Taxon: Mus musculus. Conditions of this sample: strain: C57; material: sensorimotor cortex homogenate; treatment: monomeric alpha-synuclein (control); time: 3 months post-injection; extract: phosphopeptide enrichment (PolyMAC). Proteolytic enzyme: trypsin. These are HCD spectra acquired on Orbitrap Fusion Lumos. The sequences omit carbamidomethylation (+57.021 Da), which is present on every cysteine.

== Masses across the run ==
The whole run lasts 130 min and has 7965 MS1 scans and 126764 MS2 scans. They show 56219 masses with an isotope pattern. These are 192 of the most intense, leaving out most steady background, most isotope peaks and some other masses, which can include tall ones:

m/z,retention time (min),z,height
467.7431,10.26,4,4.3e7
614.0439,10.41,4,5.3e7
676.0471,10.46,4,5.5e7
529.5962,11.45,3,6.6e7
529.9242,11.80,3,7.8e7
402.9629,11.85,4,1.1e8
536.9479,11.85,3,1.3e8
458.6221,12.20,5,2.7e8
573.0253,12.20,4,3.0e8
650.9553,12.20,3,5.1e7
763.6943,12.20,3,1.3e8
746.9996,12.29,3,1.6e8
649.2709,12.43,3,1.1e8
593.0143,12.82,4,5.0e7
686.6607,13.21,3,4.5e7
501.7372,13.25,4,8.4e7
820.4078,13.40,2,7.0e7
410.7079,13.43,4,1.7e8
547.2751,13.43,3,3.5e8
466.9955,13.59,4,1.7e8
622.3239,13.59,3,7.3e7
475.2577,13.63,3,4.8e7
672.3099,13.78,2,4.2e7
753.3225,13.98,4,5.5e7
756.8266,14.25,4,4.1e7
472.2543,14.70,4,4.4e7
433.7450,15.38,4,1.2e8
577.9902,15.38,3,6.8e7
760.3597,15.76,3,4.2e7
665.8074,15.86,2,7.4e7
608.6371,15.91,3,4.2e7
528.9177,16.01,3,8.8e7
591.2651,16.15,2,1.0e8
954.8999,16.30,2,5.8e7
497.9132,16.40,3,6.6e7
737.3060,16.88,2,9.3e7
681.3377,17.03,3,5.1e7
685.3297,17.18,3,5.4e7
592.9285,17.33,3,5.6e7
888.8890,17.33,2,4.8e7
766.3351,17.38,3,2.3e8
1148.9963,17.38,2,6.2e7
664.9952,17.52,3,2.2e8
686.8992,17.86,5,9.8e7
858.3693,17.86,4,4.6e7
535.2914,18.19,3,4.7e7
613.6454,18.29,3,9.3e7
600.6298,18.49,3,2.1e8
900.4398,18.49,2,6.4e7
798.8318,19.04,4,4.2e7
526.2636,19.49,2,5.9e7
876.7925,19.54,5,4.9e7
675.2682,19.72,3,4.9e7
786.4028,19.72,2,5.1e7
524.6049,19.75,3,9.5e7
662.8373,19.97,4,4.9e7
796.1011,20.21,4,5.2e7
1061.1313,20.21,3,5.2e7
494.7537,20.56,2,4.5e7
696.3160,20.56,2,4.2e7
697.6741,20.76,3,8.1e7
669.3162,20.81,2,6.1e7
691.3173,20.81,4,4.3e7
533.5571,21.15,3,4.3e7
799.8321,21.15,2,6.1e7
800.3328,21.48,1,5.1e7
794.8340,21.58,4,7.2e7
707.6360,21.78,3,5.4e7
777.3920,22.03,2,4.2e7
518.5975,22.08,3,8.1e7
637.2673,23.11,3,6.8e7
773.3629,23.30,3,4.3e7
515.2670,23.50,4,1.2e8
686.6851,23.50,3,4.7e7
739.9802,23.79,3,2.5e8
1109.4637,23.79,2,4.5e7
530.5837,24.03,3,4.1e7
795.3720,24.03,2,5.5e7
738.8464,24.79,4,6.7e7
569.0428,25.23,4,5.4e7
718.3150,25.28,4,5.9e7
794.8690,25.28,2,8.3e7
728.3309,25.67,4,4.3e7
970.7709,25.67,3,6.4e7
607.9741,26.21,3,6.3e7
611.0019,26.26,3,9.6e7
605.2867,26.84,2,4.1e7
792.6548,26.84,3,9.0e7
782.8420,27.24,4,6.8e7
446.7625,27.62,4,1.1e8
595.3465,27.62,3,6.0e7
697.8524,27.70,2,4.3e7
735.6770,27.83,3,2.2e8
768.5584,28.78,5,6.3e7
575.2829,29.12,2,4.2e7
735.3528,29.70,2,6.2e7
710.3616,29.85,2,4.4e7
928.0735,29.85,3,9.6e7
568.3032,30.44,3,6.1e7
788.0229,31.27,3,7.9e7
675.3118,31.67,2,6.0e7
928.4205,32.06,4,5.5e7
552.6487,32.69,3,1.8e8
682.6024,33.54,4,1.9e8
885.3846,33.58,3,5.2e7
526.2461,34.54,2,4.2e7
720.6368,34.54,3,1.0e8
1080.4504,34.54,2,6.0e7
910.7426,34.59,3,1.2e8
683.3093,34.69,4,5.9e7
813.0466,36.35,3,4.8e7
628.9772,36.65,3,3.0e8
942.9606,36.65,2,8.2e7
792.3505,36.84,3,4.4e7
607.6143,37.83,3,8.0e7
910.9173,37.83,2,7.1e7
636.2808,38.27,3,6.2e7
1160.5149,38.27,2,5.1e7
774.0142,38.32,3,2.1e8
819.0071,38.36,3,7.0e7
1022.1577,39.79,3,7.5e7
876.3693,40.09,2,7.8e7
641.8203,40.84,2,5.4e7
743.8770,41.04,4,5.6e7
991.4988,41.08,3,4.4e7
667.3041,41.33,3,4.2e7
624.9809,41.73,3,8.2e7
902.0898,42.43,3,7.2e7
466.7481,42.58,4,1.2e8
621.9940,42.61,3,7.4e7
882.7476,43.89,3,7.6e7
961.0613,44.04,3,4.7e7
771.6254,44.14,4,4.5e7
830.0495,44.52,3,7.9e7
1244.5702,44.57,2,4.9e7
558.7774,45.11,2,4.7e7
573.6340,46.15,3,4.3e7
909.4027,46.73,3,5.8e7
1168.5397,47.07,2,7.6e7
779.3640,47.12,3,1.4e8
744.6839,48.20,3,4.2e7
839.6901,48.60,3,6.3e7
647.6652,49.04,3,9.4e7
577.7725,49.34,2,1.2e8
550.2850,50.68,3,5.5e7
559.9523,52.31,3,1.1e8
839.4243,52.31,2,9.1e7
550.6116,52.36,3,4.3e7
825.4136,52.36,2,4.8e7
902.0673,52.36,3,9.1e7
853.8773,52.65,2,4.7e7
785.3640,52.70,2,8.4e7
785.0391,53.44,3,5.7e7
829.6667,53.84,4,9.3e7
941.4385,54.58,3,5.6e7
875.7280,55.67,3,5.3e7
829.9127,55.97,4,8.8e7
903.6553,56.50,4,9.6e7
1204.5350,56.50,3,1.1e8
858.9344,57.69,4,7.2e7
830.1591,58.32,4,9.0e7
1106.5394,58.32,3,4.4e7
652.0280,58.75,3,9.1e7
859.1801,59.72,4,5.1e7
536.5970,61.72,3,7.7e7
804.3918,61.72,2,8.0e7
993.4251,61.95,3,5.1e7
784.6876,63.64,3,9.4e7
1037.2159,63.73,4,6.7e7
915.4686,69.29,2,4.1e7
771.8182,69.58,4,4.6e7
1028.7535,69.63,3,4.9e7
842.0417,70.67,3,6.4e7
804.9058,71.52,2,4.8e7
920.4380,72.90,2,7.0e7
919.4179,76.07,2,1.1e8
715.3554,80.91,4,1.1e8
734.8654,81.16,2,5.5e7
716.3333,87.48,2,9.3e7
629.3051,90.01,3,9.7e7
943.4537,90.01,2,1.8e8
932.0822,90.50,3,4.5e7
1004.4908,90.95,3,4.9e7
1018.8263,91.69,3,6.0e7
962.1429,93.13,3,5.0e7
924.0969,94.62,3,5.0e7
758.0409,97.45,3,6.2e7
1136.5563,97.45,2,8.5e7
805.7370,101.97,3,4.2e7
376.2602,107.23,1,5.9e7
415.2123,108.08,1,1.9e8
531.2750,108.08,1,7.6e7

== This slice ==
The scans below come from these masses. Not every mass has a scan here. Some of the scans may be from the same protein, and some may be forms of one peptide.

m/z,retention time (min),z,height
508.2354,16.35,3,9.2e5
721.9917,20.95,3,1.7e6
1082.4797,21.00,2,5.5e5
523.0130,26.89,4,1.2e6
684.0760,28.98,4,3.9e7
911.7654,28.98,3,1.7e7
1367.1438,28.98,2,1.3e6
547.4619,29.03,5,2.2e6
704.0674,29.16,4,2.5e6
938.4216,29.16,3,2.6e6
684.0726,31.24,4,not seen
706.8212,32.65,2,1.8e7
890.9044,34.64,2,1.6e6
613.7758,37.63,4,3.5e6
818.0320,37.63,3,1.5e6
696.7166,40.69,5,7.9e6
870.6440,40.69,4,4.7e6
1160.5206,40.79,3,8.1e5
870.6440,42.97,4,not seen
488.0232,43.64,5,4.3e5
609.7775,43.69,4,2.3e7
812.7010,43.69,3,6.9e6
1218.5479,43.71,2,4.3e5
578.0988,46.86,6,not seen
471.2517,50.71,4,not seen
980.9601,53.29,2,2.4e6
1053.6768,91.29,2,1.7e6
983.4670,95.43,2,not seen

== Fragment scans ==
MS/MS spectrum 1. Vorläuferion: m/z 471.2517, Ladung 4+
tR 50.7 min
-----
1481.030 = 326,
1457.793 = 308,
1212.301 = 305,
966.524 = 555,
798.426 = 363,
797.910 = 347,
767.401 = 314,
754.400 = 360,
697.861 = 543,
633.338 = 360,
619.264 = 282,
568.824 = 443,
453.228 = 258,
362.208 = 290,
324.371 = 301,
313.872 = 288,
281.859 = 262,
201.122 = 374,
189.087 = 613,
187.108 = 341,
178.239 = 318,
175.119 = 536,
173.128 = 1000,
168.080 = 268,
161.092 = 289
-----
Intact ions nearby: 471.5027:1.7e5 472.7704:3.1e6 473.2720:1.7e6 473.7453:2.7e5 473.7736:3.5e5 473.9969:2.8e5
Hits: {"STVSIEEAVAKKEESFK": "99%"}
Labelled peaks:
767.401: y_6
966.524: y_8
568.824: y_10²⁺
633.338: y_11²⁺
697.861: y_12²⁺
754.400: y_13²⁺
797.910: y_14²⁺
189.087: b_2
161.092: a_2

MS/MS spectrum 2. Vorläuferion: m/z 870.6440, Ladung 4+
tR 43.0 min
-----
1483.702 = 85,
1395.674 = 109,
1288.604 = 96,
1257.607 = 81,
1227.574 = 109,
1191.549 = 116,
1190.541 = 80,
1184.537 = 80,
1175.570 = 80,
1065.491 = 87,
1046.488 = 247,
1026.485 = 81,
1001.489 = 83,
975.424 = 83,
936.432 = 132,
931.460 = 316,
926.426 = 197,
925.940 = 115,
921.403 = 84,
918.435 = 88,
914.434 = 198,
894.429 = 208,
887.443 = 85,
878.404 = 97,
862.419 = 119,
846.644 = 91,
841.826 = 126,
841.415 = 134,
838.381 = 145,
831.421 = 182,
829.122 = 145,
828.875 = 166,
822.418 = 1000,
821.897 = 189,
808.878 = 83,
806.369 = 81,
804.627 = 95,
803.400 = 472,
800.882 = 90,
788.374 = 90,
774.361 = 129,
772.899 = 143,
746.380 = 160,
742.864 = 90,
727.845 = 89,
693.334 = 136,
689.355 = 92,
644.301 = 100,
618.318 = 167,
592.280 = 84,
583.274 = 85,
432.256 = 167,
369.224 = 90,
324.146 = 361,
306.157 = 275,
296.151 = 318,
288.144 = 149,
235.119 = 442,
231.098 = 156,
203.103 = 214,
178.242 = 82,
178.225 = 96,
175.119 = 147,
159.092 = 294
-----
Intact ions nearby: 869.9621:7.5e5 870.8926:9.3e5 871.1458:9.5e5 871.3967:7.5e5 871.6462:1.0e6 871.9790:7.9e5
Hits: {"APHWTSASLTEAAAHPHS(ph)PEM(ox)KDQGGAGEGLSR": "90%"}
Labelled peaks:
175.119: y_1
432.256: y_4
618.318: y_6
689.355: y_7
746.380: y_8
803.400: y_9
931.460: y_10
1046.488: y_11
774.361: y_15²⁺
306.157: b_3
838.381: b_8
914.434: y_10-NH3
808.878: y_16-H3PO4²⁺
1065.491: y_21-H3PO4²⁺
288.144: b_3-H2O
159.092: immonium W

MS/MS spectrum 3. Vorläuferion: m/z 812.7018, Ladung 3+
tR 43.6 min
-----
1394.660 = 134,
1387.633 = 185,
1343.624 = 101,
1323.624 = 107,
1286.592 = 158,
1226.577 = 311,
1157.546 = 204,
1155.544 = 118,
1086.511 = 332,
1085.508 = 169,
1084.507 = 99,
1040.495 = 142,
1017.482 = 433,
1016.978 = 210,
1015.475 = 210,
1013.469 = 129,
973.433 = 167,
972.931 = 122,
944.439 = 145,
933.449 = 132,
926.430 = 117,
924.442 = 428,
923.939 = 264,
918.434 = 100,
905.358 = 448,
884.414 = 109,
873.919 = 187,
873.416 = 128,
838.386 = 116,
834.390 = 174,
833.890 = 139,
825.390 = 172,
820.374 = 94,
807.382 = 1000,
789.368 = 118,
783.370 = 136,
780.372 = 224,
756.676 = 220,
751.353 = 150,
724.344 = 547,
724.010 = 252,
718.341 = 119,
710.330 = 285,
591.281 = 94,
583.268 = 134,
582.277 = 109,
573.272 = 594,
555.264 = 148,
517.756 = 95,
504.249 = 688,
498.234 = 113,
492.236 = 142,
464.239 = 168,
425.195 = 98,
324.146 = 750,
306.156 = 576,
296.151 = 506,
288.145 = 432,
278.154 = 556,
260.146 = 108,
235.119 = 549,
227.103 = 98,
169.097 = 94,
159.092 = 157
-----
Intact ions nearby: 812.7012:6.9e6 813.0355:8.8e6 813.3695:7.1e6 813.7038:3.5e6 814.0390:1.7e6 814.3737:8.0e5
Hits: {"APHWTSASLTEAAAHPHS(ph)PEMK": "99%"}
Labelled peaks:
278.154: y_2
504.249: y_4
905.358: y_7
972.931: y_18²⁺
169.097: b_2
306.156: b_3
492.236: b_4
751.353: b_7
838.386: b_8
591.281: b_11²⁺
1323.624: b_13
1394.660: b_14
260.146: y_2-H2O
573.272: y_5-H3PO4
710.330: y_6-H3PO4
807.382: y_7-H3PO4
944.439: y_8-H3PO4
1015.475: y_9-H3PO4
1086.511: y_10-H3PO4
1157.546: y_11-H3PO4
1286.592: y_12-H3PO4
1387.633: y_13-H3PO4
873.416: y_17-H3PO4²⁺
923.939: y_18-H3PO4²⁺
1016.978: y_19-H3PO4²⁺
1085.508: y_20-H3PO4²⁺
288.145: b_3-H2O
820.374: b_8-H2O
517.756: b_10-H2O²⁺
582.277: b_11-H2O²⁺
464.239: a_4
227.103: int PE
235.119: int PH
296.151: int HW-CO
324.146: int HW
425.195: int HWT
159.092: immonium W
873.919: y_17-H3PO4²⁺ 13C
924.442: y_18-H3PO4²⁺ 13C
973.433: y_18²⁺ 13C
1017.482: y_19-H3PO4²⁺ 13C

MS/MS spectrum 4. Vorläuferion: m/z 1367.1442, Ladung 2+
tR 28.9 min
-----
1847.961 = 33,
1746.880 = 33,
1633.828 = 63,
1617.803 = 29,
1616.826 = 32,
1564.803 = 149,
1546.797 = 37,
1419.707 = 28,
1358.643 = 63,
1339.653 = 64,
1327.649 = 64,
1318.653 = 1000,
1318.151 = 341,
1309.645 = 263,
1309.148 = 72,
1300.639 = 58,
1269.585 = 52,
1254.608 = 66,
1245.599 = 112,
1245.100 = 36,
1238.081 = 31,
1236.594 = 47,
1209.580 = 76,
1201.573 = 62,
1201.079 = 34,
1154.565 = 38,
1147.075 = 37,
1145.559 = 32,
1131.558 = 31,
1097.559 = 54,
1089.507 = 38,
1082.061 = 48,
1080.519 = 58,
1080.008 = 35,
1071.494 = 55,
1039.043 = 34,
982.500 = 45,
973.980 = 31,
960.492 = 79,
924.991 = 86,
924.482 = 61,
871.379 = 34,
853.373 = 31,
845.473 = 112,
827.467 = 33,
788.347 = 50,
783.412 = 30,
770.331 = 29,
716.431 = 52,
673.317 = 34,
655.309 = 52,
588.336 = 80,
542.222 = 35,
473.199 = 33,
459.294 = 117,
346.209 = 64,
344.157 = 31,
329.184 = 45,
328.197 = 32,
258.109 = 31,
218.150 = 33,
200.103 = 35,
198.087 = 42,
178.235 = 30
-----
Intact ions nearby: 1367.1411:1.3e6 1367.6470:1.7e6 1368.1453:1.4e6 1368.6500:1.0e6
Hits: {"GSAQESLDTIS(ph)PKNQHDEKELQAK": "90%", "GSAQESLDT(ph)ISPKNQHDEKELQAK": "5%"}
Too few site-determining ions to place the modification firmly.
Labelled peaks (first sequence):
218.150: y_2
346.209: y_3
459.294: y_4
588.336: y_5
716.431: y_6
845.473: y_7
960.492: y_8
1097.559: y_9
1339.653: y_11
1564.803: y_13
344.157: b_4
473.199: b_5
673.317: b_7
788.347: b_8
328.197: y_3-H2O
329.184: y_3-NH3
827.467: y_7-H2O
1546.797: y_13-H2O
1633.828: y_14-H3PO4
1847.961: y_16-H3PO4
924.482: y_16-H3PO4²⁺
1082.061: y_19-H3PO4²⁺
198.087: b_3-H2O
542.222: b_6-H2O
655.309: b_7-H2O
770.331: b_8-H2O
871.379: b_9-H2O
1071.494: b_11-H3PO4
1145.559: b_21-H3PO4²⁺
1209.580: b_22-H3PO4²⁺
1245.100: b_23-H3PO4²⁺
1318.151: precursor-H3PO4²⁺
200.103: int AQ
258.109: int QE
924.991: y_16-H3PO4²⁺ 13C
1318.653: precursor-H3PO4²⁺ 13C

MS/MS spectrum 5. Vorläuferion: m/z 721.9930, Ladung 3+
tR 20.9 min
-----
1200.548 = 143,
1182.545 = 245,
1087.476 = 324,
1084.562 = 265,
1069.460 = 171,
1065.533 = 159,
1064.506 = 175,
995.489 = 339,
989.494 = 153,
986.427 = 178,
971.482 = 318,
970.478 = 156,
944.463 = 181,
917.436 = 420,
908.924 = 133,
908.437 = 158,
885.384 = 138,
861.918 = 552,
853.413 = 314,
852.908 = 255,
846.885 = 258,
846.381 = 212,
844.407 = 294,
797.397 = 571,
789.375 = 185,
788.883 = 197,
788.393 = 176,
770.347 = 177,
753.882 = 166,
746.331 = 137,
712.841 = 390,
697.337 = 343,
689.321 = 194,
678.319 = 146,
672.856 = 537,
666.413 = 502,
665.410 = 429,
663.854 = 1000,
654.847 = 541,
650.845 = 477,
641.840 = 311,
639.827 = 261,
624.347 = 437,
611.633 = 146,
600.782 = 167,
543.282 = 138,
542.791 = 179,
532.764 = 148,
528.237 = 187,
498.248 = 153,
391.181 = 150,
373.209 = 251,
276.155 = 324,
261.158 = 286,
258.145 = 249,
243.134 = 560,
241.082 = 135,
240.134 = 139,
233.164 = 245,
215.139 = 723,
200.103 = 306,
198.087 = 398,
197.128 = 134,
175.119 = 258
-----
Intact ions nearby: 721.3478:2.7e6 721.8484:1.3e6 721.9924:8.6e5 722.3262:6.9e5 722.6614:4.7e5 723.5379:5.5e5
Compared with scan 4, this peptide measures about 569.32 Da lighter. Moved by the same mass: that scan's y_7 to 276.155 (y_2 here), y_8 to 391.181 (y_3 here), y_9 to 528.237 (y_4 here), y_11 to 770.347 (y_6 here), y_13 to 995.489 (y_8 here).
Hits: {"GSAQESLDTIS(ph)PKNQHDEK": "98%"}
Labelled peaks:
276.155: y_2
391.181: y_3
528.237: y_4
770.347: y_6
995.489: y_8
498.248: y_8²⁺
746.331: y_12²⁺
846.381: y_14²⁺
258.145: y_2-H2O
1064.506: y_9-H3PO4
532.764: y_9-H3PO4²⁺
639.827: y_11-H3PO4²⁺
697.337: y_12-H3PO4²⁺
753.882: y_13-H3PO4²⁺
797.397: y_14-H3PO4²⁺
861.918: y_15-H3PO4²⁺
198.087: b_3-H2O
689.321: precursor-H3PO4³⁺
846.885: y_14²⁺ 13C

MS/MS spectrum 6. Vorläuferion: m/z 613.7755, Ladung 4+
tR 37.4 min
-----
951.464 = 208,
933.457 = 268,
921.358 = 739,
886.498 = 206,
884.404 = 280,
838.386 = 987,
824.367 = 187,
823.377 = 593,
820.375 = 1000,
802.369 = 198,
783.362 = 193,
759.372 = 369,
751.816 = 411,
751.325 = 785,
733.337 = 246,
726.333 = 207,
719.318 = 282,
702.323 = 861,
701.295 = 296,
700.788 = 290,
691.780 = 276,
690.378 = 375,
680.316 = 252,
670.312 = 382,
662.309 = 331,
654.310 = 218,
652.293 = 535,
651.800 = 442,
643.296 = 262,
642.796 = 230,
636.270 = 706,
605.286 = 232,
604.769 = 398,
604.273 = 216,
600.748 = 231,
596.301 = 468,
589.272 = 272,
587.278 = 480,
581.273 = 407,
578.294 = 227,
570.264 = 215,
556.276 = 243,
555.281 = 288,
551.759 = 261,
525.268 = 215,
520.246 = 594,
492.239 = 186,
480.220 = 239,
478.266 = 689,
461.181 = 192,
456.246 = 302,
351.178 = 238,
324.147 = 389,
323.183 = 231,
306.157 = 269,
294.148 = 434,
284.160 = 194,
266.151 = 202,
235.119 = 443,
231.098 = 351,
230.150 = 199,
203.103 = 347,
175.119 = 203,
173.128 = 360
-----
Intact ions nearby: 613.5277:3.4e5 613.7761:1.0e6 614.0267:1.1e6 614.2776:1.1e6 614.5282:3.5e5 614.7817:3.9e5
Relative to scan 3, this peptide measures about 15.99 Da heavier. Shared peaks include that scan's b_3, b_4 and b_8. Moved by the same mass: scan 3's y_2 to 294.148, y_4 to 520.246, y_7 to 921.358.
Hits: {"APHWTSASLTEAAAHPHS(ph)PEM(ox)K": "99%"}
Labelled peaks:
294.148: y_2
520.246: y_4
921.358: y_7
461.181: y_7²⁺
600.748: y_10²⁺
636.270: y_11²⁺
700.788: y_12²⁺
306.157: b_3
492.239: b_4
680.316: b_6
838.386: b_8
951.464: b_9
230.150: y_2-CH4SO
456.246: y_4-CH4SO
726.333: y_6-H3PO4
823.377: y_7-H3PO4
551.759: y_10-H3PO4²⁺
587.278: y_11-H3PO4²⁺
651.800: y_12-H3PO4²⁺
691.780: y_12-H2O²⁺
702.323: y_13-H3PO4²⁺
733.337: b_7-H2O
820.375: b_8-H2O
933.457: b_9-H2O
203.103: int TE-CO
231.098: int TE
235.119: int PH
324.147: int HW
351.178: int AAAH
701.295: y_12²⁺ 13C

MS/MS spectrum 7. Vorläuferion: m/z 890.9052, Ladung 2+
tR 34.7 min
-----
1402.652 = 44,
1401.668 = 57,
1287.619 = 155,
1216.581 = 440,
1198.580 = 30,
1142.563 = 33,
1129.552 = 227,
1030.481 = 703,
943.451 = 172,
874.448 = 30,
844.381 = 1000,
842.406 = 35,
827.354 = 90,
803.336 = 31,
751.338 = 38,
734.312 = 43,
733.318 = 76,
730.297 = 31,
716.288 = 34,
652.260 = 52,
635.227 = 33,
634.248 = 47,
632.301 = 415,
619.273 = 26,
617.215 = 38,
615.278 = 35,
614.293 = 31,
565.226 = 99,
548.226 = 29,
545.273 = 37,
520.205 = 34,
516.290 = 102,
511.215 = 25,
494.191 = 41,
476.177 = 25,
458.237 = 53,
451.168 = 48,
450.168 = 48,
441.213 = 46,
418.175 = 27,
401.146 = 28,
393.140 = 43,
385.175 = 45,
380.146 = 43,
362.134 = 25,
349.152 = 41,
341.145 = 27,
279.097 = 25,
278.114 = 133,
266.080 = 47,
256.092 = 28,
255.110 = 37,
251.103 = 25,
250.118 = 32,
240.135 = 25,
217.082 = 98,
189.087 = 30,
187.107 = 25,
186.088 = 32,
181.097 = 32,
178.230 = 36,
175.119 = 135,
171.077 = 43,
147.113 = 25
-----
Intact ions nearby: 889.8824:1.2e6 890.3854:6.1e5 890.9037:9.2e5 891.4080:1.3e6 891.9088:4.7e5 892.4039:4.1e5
Hits: {"TDYNASVSVPDSSGPER": "99%"}
Labelled peaks:
175.119: y_1
458.237: y_4
545.273: y_5
632.301: y_6
844.381: y_8
943.451: y_9
1030.481: y_10
1129.552: y_11
1216.581: y_12
1287.619: y_13
1401.668: y_14
217.082: b_2
380.146: b_3
494.191: b_4
565.226: b_5
652.260: b_6
441.213: y_4-NH3
614.293: y_6-H2O
615.278: y_6-NH3
730.297: y_7-NH3
827.354: y_8-NH3
1198.580: y_12-H2O
362.134: b_3-H2O
476.177: b_4-H2O
634.248: b_6-H2O
635.227: b_6-NH3
733.318: b_7-H2O
189.087: a_2
186.088: int NA
187.107: int SV
250.118: int YN-CO
251.103: int DY-CO
278.114: int YN
279.097: int DY
349.152: int YNA
393.140: int DYN

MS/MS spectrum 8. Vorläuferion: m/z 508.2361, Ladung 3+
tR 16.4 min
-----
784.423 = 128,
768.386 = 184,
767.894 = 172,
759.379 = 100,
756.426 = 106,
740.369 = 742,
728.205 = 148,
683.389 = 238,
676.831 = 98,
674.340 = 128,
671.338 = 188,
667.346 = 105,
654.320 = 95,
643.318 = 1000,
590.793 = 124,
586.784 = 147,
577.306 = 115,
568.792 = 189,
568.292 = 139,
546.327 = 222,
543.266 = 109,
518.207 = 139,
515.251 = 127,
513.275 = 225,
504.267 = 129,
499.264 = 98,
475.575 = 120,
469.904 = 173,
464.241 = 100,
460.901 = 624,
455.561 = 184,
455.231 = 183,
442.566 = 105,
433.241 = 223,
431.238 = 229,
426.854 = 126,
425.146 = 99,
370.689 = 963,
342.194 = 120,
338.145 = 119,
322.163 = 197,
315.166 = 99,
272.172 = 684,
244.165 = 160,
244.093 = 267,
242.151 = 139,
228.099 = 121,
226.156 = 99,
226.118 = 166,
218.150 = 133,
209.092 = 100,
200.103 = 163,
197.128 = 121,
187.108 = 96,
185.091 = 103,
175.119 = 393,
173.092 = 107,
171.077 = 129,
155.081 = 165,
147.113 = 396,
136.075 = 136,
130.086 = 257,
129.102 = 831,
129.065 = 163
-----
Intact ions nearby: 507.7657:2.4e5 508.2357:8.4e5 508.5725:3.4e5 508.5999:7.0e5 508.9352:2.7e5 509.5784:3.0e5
Hits: {"T(ph)STQENVHLSQAK": "55%", "TS(ph)TQENVHLSQAK": "40%"}
Too few site-determining ions to place the modification firmly.
Labelled peaks (first sequence):
147.113: y_1
218.150: y_2
433.241: y_4
546.327: y_5
683.389: y_6
342.194: y_6²⁺
513.275: y_9²⁺
577.306: y_10²⁺
671.338: y_12²⁺
129.102: y_1-H2O
130.086: y_1-NH3
504.267: y_9-H2O²⁺
568.292: y_10-H2O²⁺
568.792: y_10-NH3²⁺
171.077: b_2-H3PO4
475.575: precursor-H3PO4³⁺

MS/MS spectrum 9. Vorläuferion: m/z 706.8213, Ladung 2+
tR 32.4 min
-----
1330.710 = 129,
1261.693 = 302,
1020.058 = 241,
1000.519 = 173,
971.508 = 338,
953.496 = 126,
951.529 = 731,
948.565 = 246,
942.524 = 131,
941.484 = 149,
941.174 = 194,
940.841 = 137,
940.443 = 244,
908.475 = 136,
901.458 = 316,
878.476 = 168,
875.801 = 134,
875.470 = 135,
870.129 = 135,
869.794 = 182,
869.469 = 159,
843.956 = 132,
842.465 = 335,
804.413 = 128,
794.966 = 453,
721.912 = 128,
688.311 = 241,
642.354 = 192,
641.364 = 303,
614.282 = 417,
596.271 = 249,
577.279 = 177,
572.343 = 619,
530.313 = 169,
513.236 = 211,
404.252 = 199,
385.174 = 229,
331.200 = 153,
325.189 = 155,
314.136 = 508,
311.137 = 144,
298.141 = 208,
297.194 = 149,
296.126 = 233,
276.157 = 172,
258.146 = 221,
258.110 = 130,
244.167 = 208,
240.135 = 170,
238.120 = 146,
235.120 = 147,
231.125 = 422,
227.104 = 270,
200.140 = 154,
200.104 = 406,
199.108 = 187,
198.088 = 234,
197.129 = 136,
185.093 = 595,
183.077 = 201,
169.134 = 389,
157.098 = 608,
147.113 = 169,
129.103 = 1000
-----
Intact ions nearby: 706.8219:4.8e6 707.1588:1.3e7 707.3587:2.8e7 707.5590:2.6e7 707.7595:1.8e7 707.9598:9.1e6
Hits: {"GSAQESLDT(ph)ISPK": "40%", "GSAQES(ph)LDTISPK": "40%", "GSAQESLDTIS(ph)PK": "10%"}
Too few site-determining ions to place the modification firmly.
Labelled peaks (first sequence):
147.113: y_1
244.167: y_2
331.200: y_3
940.443: y_8
129.103: y_1-H2O
642.354: y_6-H3PO4
842.465: y_8-H3PO4
971.508: y_9-H3PO4
198.088: b_3-H2O

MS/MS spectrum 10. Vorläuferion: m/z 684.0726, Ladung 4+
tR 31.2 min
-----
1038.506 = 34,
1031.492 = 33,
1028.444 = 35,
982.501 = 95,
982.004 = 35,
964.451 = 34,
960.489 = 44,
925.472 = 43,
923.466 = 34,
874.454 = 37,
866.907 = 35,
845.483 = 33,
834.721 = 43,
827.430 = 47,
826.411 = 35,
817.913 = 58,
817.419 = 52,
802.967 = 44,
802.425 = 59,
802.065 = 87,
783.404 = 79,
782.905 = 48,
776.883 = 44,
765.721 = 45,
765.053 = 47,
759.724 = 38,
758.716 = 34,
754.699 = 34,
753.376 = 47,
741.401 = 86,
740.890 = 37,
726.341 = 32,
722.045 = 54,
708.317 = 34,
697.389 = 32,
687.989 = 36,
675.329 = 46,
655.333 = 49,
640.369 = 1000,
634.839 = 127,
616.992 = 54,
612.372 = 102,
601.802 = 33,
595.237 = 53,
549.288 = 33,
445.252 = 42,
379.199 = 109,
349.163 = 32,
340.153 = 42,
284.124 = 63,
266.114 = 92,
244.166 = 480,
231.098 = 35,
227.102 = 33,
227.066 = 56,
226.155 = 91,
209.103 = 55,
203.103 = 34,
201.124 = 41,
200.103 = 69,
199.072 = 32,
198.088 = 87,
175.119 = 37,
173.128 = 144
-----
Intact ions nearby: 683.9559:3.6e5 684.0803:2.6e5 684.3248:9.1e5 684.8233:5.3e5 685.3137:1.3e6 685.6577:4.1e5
Hits: {"GSAQESLDTIS(ph)PKNQHDEKELQAK": "80%", "something else": "20%"}
Labelled peaks:
845.483: y_7
960.489: y_8
549.288: y_9²⁺
782.905: y_13²⁺
201.124: y_2-NH3
817.419: y_14-H3PO4²⁺
964.451: y_16-H2O²⁺
982.004: y_17-H3PO4²⁺
198.088: b_3-H2O
783.404: y_13²⁺ 13C

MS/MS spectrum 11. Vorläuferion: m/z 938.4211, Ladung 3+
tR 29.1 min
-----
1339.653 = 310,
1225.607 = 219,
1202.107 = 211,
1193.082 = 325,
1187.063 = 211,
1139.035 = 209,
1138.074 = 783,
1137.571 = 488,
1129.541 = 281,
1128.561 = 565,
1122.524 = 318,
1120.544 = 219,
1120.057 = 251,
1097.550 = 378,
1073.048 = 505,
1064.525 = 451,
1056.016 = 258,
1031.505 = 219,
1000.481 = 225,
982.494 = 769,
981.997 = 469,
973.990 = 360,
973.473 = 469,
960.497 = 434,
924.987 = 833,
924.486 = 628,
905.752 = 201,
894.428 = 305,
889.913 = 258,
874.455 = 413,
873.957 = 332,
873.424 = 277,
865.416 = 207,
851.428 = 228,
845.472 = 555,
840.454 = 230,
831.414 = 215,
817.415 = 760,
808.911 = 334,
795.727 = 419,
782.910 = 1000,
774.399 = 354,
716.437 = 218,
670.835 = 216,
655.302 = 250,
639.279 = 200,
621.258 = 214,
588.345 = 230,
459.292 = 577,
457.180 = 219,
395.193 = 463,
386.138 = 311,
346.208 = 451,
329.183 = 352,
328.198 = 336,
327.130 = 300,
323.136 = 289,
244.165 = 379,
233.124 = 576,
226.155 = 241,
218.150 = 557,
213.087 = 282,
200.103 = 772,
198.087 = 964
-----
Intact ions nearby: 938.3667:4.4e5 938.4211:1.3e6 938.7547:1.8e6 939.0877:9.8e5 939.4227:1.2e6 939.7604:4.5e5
Against scan 4, this peptide measures about 79.97 Da heavier. Recurring here: scan 4's y_3, y_4, y_5, y_6, y_7, y_8, y_9 and y_11.
Hits: {"GSAQES(ph)LDTIS(ph)PKNQHDEKELQAK": "90%", "GS(ph)AQESLDTIS(ph)PKNQHDEKELQAK": "10%"}
Too few site-determining ions to place the modification firmly.
Labelled peaks (first sequence):
218.150: y_2
346.208: y_3
459.292: y_4
588.345: y_5
716.437: y_6
845.472: y_7
960.497: y_8
1097.550: y_9
1225.607: y_10
1339.653: y_11
782.910: y_13²⁺
973.473: y_16²⁺
328.198: y_3-H2O
329.183: y_3-NH3
774.399: y_13-NH3²⁺
817.415: y_14-H3PO4²⁺
873.957: y_15-H3PO4²⁺
924.486: y_16-H3PO4²⁺
981.997: y_17-H3PO4²⁺
198.087: b_3-H2O
327.130: b_4-NH3
655.302: b_7-H3PO4
905.752: precursor-H3PO4³⁺
200.103: int AQ
226.155: int PK
874.455: y_15-H3PO4²⁺ 13C
924.987: y_16-H3PO4²⁺ 13C
982.494: y_17-H3PO4²⁺ 13C

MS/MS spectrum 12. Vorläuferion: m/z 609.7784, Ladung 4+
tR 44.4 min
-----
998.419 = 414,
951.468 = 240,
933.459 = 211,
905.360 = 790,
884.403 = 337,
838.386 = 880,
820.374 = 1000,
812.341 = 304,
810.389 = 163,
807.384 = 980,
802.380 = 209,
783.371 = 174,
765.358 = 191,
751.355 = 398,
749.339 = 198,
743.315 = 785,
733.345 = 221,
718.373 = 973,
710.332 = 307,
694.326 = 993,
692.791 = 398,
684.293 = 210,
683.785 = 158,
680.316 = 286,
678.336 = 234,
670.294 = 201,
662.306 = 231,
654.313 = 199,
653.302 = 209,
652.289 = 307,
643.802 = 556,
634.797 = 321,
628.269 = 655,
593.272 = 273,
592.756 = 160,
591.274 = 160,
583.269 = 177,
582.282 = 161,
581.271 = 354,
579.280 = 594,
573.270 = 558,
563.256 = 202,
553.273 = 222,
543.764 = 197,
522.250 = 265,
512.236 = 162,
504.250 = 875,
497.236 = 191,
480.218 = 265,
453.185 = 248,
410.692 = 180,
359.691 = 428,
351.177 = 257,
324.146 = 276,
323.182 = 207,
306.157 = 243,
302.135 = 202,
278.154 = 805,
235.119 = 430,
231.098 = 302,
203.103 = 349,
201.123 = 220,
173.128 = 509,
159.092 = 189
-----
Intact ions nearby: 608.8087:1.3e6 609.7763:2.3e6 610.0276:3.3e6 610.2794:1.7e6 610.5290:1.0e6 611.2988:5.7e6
The same neutral mass as scan 3, at another charge. The peaks in common include that scan's b_3, b_7, b_8, y_2, y_4 and y_7.
Hits: {"APHWTSASLTEAAAHPHS(ph)PEMK": "99%"}
Labelled peaks:
278.154: y_2
504.250: y_4
905.360: y_7
453.185: y_7²⁺
592.756: y_10²⁺
628.269: y_11²⁺
692.791: y_12²⁺
743.315: y_13²⁺
306.157: b_3
680.316: b_6
751.355: b_7
838.386: b_8
951.468: b_9
573.270: y_5-H3PO4
710.332: y_6-H3PO4
807.384: y_7-H3PO4
543.764: y_10-H3PO4²⁺
579.280: y_11-H3PO4²⁺
643.802: y_12-H3PO4²⁺
683.785: y_12-H2O²⁺
694.326: y_13-H3PO4²⁺
662.306: b_6-H2O
733.345: b_7-H2O
820.374: b_8-H2O
410.692: b_8-H2O²⁺
933.459: b_9-H2O
582.282: b_11-H2O²⁺
810.389: a_8
173.128: int SL-CO
201.123: int SL
203.103: int TE-CO
231.098: int TE
235.119: int PH
302.135: int TEA
324.146: int HW
351.177: int AAAH
522.250: int PHWT
159.092: immonium W
684.293: y_12-H2O²⁺ 13C

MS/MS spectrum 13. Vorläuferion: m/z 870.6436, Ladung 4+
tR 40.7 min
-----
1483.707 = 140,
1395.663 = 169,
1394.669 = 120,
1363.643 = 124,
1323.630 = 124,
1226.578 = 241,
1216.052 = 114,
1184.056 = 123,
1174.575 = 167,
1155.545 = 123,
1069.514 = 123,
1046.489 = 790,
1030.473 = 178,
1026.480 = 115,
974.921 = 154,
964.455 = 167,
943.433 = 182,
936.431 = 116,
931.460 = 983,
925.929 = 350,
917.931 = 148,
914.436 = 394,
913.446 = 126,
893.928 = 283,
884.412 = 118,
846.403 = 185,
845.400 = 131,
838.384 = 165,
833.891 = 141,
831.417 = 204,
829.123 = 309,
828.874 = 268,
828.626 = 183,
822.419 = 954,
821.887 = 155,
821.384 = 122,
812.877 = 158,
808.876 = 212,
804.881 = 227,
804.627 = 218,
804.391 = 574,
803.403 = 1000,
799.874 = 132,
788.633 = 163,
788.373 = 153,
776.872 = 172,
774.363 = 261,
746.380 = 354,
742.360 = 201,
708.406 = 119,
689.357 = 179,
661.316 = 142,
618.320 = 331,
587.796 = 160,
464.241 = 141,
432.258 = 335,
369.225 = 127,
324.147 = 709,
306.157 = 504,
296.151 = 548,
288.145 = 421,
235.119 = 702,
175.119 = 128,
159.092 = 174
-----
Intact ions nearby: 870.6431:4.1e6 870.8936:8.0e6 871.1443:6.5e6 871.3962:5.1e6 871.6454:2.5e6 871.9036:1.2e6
Same precursor as scan 2, but 2 min earlier. The peaks in common include scan 2's y_4, y_6, y_7, y_8, y_9, y_10, y_11 and y_15²⁺.
Hits: {"APHWTSASLTEAAAHPHS(ph)PEM(ox)KDQGGAGEGLSR": "99%"}
Labelled peaks:
175.119: y_1
432.258: y_4
618.320: y_6
689.357: y_7
746.380: y_8
803.403: y_9
931.460: y_10
1046.489: y_11
1174.575: y_12
587.796: y_12²⁺
661.316: y_13²⁺
774.363: y_15²⁺
974.921: y_18²⁺
306.157: b_3
838.384: b_8
1323.630: b_13
1394.669: b_14
913.446: y_10-H2O
914.436: y_10-NH3
1483.707: y_15-CH4SO
742.360: y_15-CH4SO²⁺
808.876: y_16-H3PO4²⁺
925.929: y_18-H3PO4²⁺
1216.052: y_24-H3PO4²⁺
288.145: b_3-H2O
917.931: b_18-H3PO4²⁺
235.119: int PH
296.151: int HW-CO
324.147: int HW
159.092: immonium W
1395.663: b_14 13C

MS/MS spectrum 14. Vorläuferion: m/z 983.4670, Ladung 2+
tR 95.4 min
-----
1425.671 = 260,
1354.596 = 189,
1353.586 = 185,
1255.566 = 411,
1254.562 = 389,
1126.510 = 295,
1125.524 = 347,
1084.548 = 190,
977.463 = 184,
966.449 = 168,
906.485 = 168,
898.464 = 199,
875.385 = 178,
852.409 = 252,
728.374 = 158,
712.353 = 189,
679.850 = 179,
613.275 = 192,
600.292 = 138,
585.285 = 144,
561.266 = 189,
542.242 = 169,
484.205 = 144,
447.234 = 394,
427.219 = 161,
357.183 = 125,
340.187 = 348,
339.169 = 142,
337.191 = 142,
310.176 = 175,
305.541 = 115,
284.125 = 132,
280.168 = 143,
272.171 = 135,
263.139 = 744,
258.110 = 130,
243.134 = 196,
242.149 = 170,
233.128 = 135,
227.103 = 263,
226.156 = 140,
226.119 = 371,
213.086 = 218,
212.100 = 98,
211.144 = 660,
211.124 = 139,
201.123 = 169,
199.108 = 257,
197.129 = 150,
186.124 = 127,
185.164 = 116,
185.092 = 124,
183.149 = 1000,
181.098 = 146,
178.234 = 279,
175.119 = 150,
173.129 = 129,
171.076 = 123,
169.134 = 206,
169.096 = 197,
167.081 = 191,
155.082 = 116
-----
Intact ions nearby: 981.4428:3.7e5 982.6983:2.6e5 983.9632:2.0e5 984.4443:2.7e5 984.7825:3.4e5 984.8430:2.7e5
Hits: {"PLESDAVECLNYQHYK": "90%"}
Labelled peaks:
310.176: y_2
447.234: y_3
852.409: y_6
1125.524: y_8
1254.562: y_9
211.144: b_2
340.187: b_3
427.219: b_4
542.242: b_5
613.275: b_6
712.353: b_7
183.149: a_2
585.285: a_6
1255.566: y_9 13C

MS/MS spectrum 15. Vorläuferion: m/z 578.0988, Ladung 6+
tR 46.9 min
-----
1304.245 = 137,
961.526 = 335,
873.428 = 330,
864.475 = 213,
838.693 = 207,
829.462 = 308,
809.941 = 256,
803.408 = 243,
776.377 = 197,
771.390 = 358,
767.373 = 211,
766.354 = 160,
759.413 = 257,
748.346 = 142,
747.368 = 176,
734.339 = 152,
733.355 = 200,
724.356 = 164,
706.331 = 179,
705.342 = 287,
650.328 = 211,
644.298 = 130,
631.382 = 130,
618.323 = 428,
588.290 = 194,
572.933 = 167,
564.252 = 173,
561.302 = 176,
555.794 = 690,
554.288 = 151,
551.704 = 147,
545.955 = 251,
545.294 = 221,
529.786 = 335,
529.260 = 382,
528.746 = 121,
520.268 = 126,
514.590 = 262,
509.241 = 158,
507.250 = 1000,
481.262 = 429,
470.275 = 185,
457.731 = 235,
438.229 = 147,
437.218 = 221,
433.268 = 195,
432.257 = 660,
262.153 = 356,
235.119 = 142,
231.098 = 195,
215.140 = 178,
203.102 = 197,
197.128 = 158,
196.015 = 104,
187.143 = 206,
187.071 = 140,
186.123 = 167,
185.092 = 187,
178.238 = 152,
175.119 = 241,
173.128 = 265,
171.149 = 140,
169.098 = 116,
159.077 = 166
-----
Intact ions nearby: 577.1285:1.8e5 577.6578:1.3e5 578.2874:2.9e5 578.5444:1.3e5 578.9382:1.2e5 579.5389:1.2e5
Hits: {"APHWT(ph)SASLTEAAAHPHSPEMKDQGGAGEGLSR": "35%", "APHWTS(ph)ASLTEAAAHPHSPEMKDQGGAGEGLSR": "30%", "APHWTSAS(ph)LTEAAAHPHSPEMKDQGGAGEGLSR": "15%", "something else": "20%"}
Too few site-determining ions to place the modification firmly.
Labelled peaks (first sequence):
175.119: y_1
262.153: y_2
432.257: y_4
561.302: y_5
618.323: y_6
803.408: y_9
766.354: y_15²⁺
169.098: b_2
733.355: b_7-H3PO4

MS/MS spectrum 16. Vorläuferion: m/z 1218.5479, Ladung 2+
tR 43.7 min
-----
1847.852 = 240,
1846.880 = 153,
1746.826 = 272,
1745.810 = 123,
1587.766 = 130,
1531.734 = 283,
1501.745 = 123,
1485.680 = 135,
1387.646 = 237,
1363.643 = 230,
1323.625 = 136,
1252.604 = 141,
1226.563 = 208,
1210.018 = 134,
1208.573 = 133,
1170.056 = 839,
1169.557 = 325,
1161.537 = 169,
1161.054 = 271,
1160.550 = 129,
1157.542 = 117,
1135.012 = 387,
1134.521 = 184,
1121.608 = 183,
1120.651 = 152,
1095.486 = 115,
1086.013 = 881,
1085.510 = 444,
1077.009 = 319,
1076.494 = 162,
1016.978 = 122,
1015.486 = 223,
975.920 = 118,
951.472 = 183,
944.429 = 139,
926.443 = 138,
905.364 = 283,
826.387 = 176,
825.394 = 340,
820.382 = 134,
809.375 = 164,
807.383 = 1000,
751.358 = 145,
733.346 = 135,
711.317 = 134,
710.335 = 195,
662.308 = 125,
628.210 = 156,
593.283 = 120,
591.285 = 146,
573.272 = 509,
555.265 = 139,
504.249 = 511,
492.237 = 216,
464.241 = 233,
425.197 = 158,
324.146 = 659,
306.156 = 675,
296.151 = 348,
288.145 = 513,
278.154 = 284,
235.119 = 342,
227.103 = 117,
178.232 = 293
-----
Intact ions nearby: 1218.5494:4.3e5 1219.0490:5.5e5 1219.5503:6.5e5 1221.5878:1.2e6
Same neutral mass as scan 3, at another charge and at about the same time. Recurring here: that scan's b_3, b_4, b_7, b_11²⁺, b_13, y_2, y_4 and y_7.
Hits: {"APHWTSASLTEAAAHPHS(ph)PEMK": "99%"}
Labelled peaks:
278.154: y_2
504.249: y_4
905.364: y_7
306.156: b_3
492.237: b_4
593.283: b_5
751.358: b_7
951.472: b_9
591.285: b_11²⁺
1252.604: b_12
1323.625: b_13
1531.734: b_15
573.272: y_5-H3PO4
710.335: y_6-H3PO4
807.383: y_7-H3PO4
1015.486: y_9-H3PO4
1157.542: y_11-H3PO4
1387.646: y_13-H3PO4
1587.766: y_15-H3PO4
1745.810: y_17-H3PO4
1846.880: y_18-H3PO4
1016.978: y_19-H3PO4²⁺
1085.510: y_20-H3PO4²⁺
288.145: b_3-H2O
733.346: b_7-H2O
820.382: b_8-H2O
464.241: a_4
1169.557: precursor-H3PO4²⁺
1210.018: precursor-NH3²⁺
227.103: int PE
235.119: int PH
296.151: int HW-CO
324.146: int HW
425.197: int HWT
628.210: int PHS(ph)PE
1086.013: y_20-H3PO4²⁺ 13C
1170.056: precursor-H3PO4²⁺ 13C

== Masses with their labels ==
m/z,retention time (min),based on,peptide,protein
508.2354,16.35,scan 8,T(ph)STQENVHLSQAK (site uncertain),Mboat2
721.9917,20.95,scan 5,GSAQESLDTIS(ph)PKNQHDEK,Map2
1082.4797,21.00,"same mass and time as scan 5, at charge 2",GSAQESLDTIS(ph)PKNQHDEK,Map2
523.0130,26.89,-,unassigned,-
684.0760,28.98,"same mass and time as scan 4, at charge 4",GSAQESLDTIS(ph)PKNQHDEKELQAK (site uncertain),Map2
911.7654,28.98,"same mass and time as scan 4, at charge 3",GSAQESLDTIS(ph)PKNQHDEKELQAK (site uncertain),Map2
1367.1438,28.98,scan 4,GSAQESLDTIS(ph)PKNQHDEKELQAK (site uncertain),Map2
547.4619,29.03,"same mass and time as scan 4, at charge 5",GSAQESLDTIS(ph)PKNQHDEKELQAK (site uncertain),Map2
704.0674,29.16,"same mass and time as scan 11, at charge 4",GSAQES(ph)LDTIS(ph)PKNQHDEKELQAK (site uncertain),Map2
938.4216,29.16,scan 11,GSAQES(ph)LDTIS(ph)PKNQHDEKELQAK (site uncertain),Map2
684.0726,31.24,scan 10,GSAQESLDTIS(ph)PKNQHDEKELQAK (uncertain),"Map2, if the peptide is right"
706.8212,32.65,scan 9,GSAQESLDT(ph)ISPK (site uncertain),Map2
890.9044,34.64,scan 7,TDYNASVSVPDSSGPER,Hnrnpk
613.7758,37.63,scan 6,APHWTSASLTEAAAHPHS(ph)PEM(ox)K,Map2
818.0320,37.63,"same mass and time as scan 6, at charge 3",APHWTSASLTEAAAHPHS(ph)PEM(ox)K,Map2
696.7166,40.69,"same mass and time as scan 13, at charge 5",APHWTSASLTEAAAHPHS(ph)PEM(ox)KDQGGAGEGLSR,Map2
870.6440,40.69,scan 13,APHWTSASLTEAAAHPHS(ph)PEM(ox)KDQGGAGEGLSR,Map2
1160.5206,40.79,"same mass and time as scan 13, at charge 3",APHWTSASLTEAAAHPHS(ph)PEM(ox)KDQGGAGEGLSR,Map2
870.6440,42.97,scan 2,APHWTSASLTEAAAHPHS(ph)PEM(ox)KDQGGAGEGLSR,Map2
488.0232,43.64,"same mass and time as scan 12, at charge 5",APHWTSASLTEAAAHPHS(ph)PEMK,Map2
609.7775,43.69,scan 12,APHWTSASLTEAAAHPHS(ph)PEMK,Map2
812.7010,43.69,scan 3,APHWTSASLTEAAAHPHS(ph)PEMK,Map2
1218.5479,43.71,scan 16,APHWTSASLTEAAAHPHS(ph)PEMK,Map2
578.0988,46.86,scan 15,APHWT(ph)SASLTEAAAHPHSPEMKDQGGAGEGLSR (only a guess),"Map2, if the peptide is right"
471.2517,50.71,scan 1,STVSIEEAVAKKEESFK,Map2
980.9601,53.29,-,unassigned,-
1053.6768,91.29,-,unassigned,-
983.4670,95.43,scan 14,PLESDAVECLNYQHYK,Hnrnpk

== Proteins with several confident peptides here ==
- Scans 1, 2, 3, 4, 5, 6, 9, 11, 12, 13 and 16: 6 peptides of Microtubule-associated protein 2 (Map2, P20357). These scans cover residues 11-43, 444-460 and 598-621 of its 1828 residues. Scans 10 and 15 may belong here too.
- Scans 7 and 14: 2 peptides of Heterogeneous nuclear ribonucleoprotein K (Hnrnpk, P61979). These scans cover residues 70-86 and 124-139 of its 463 residues.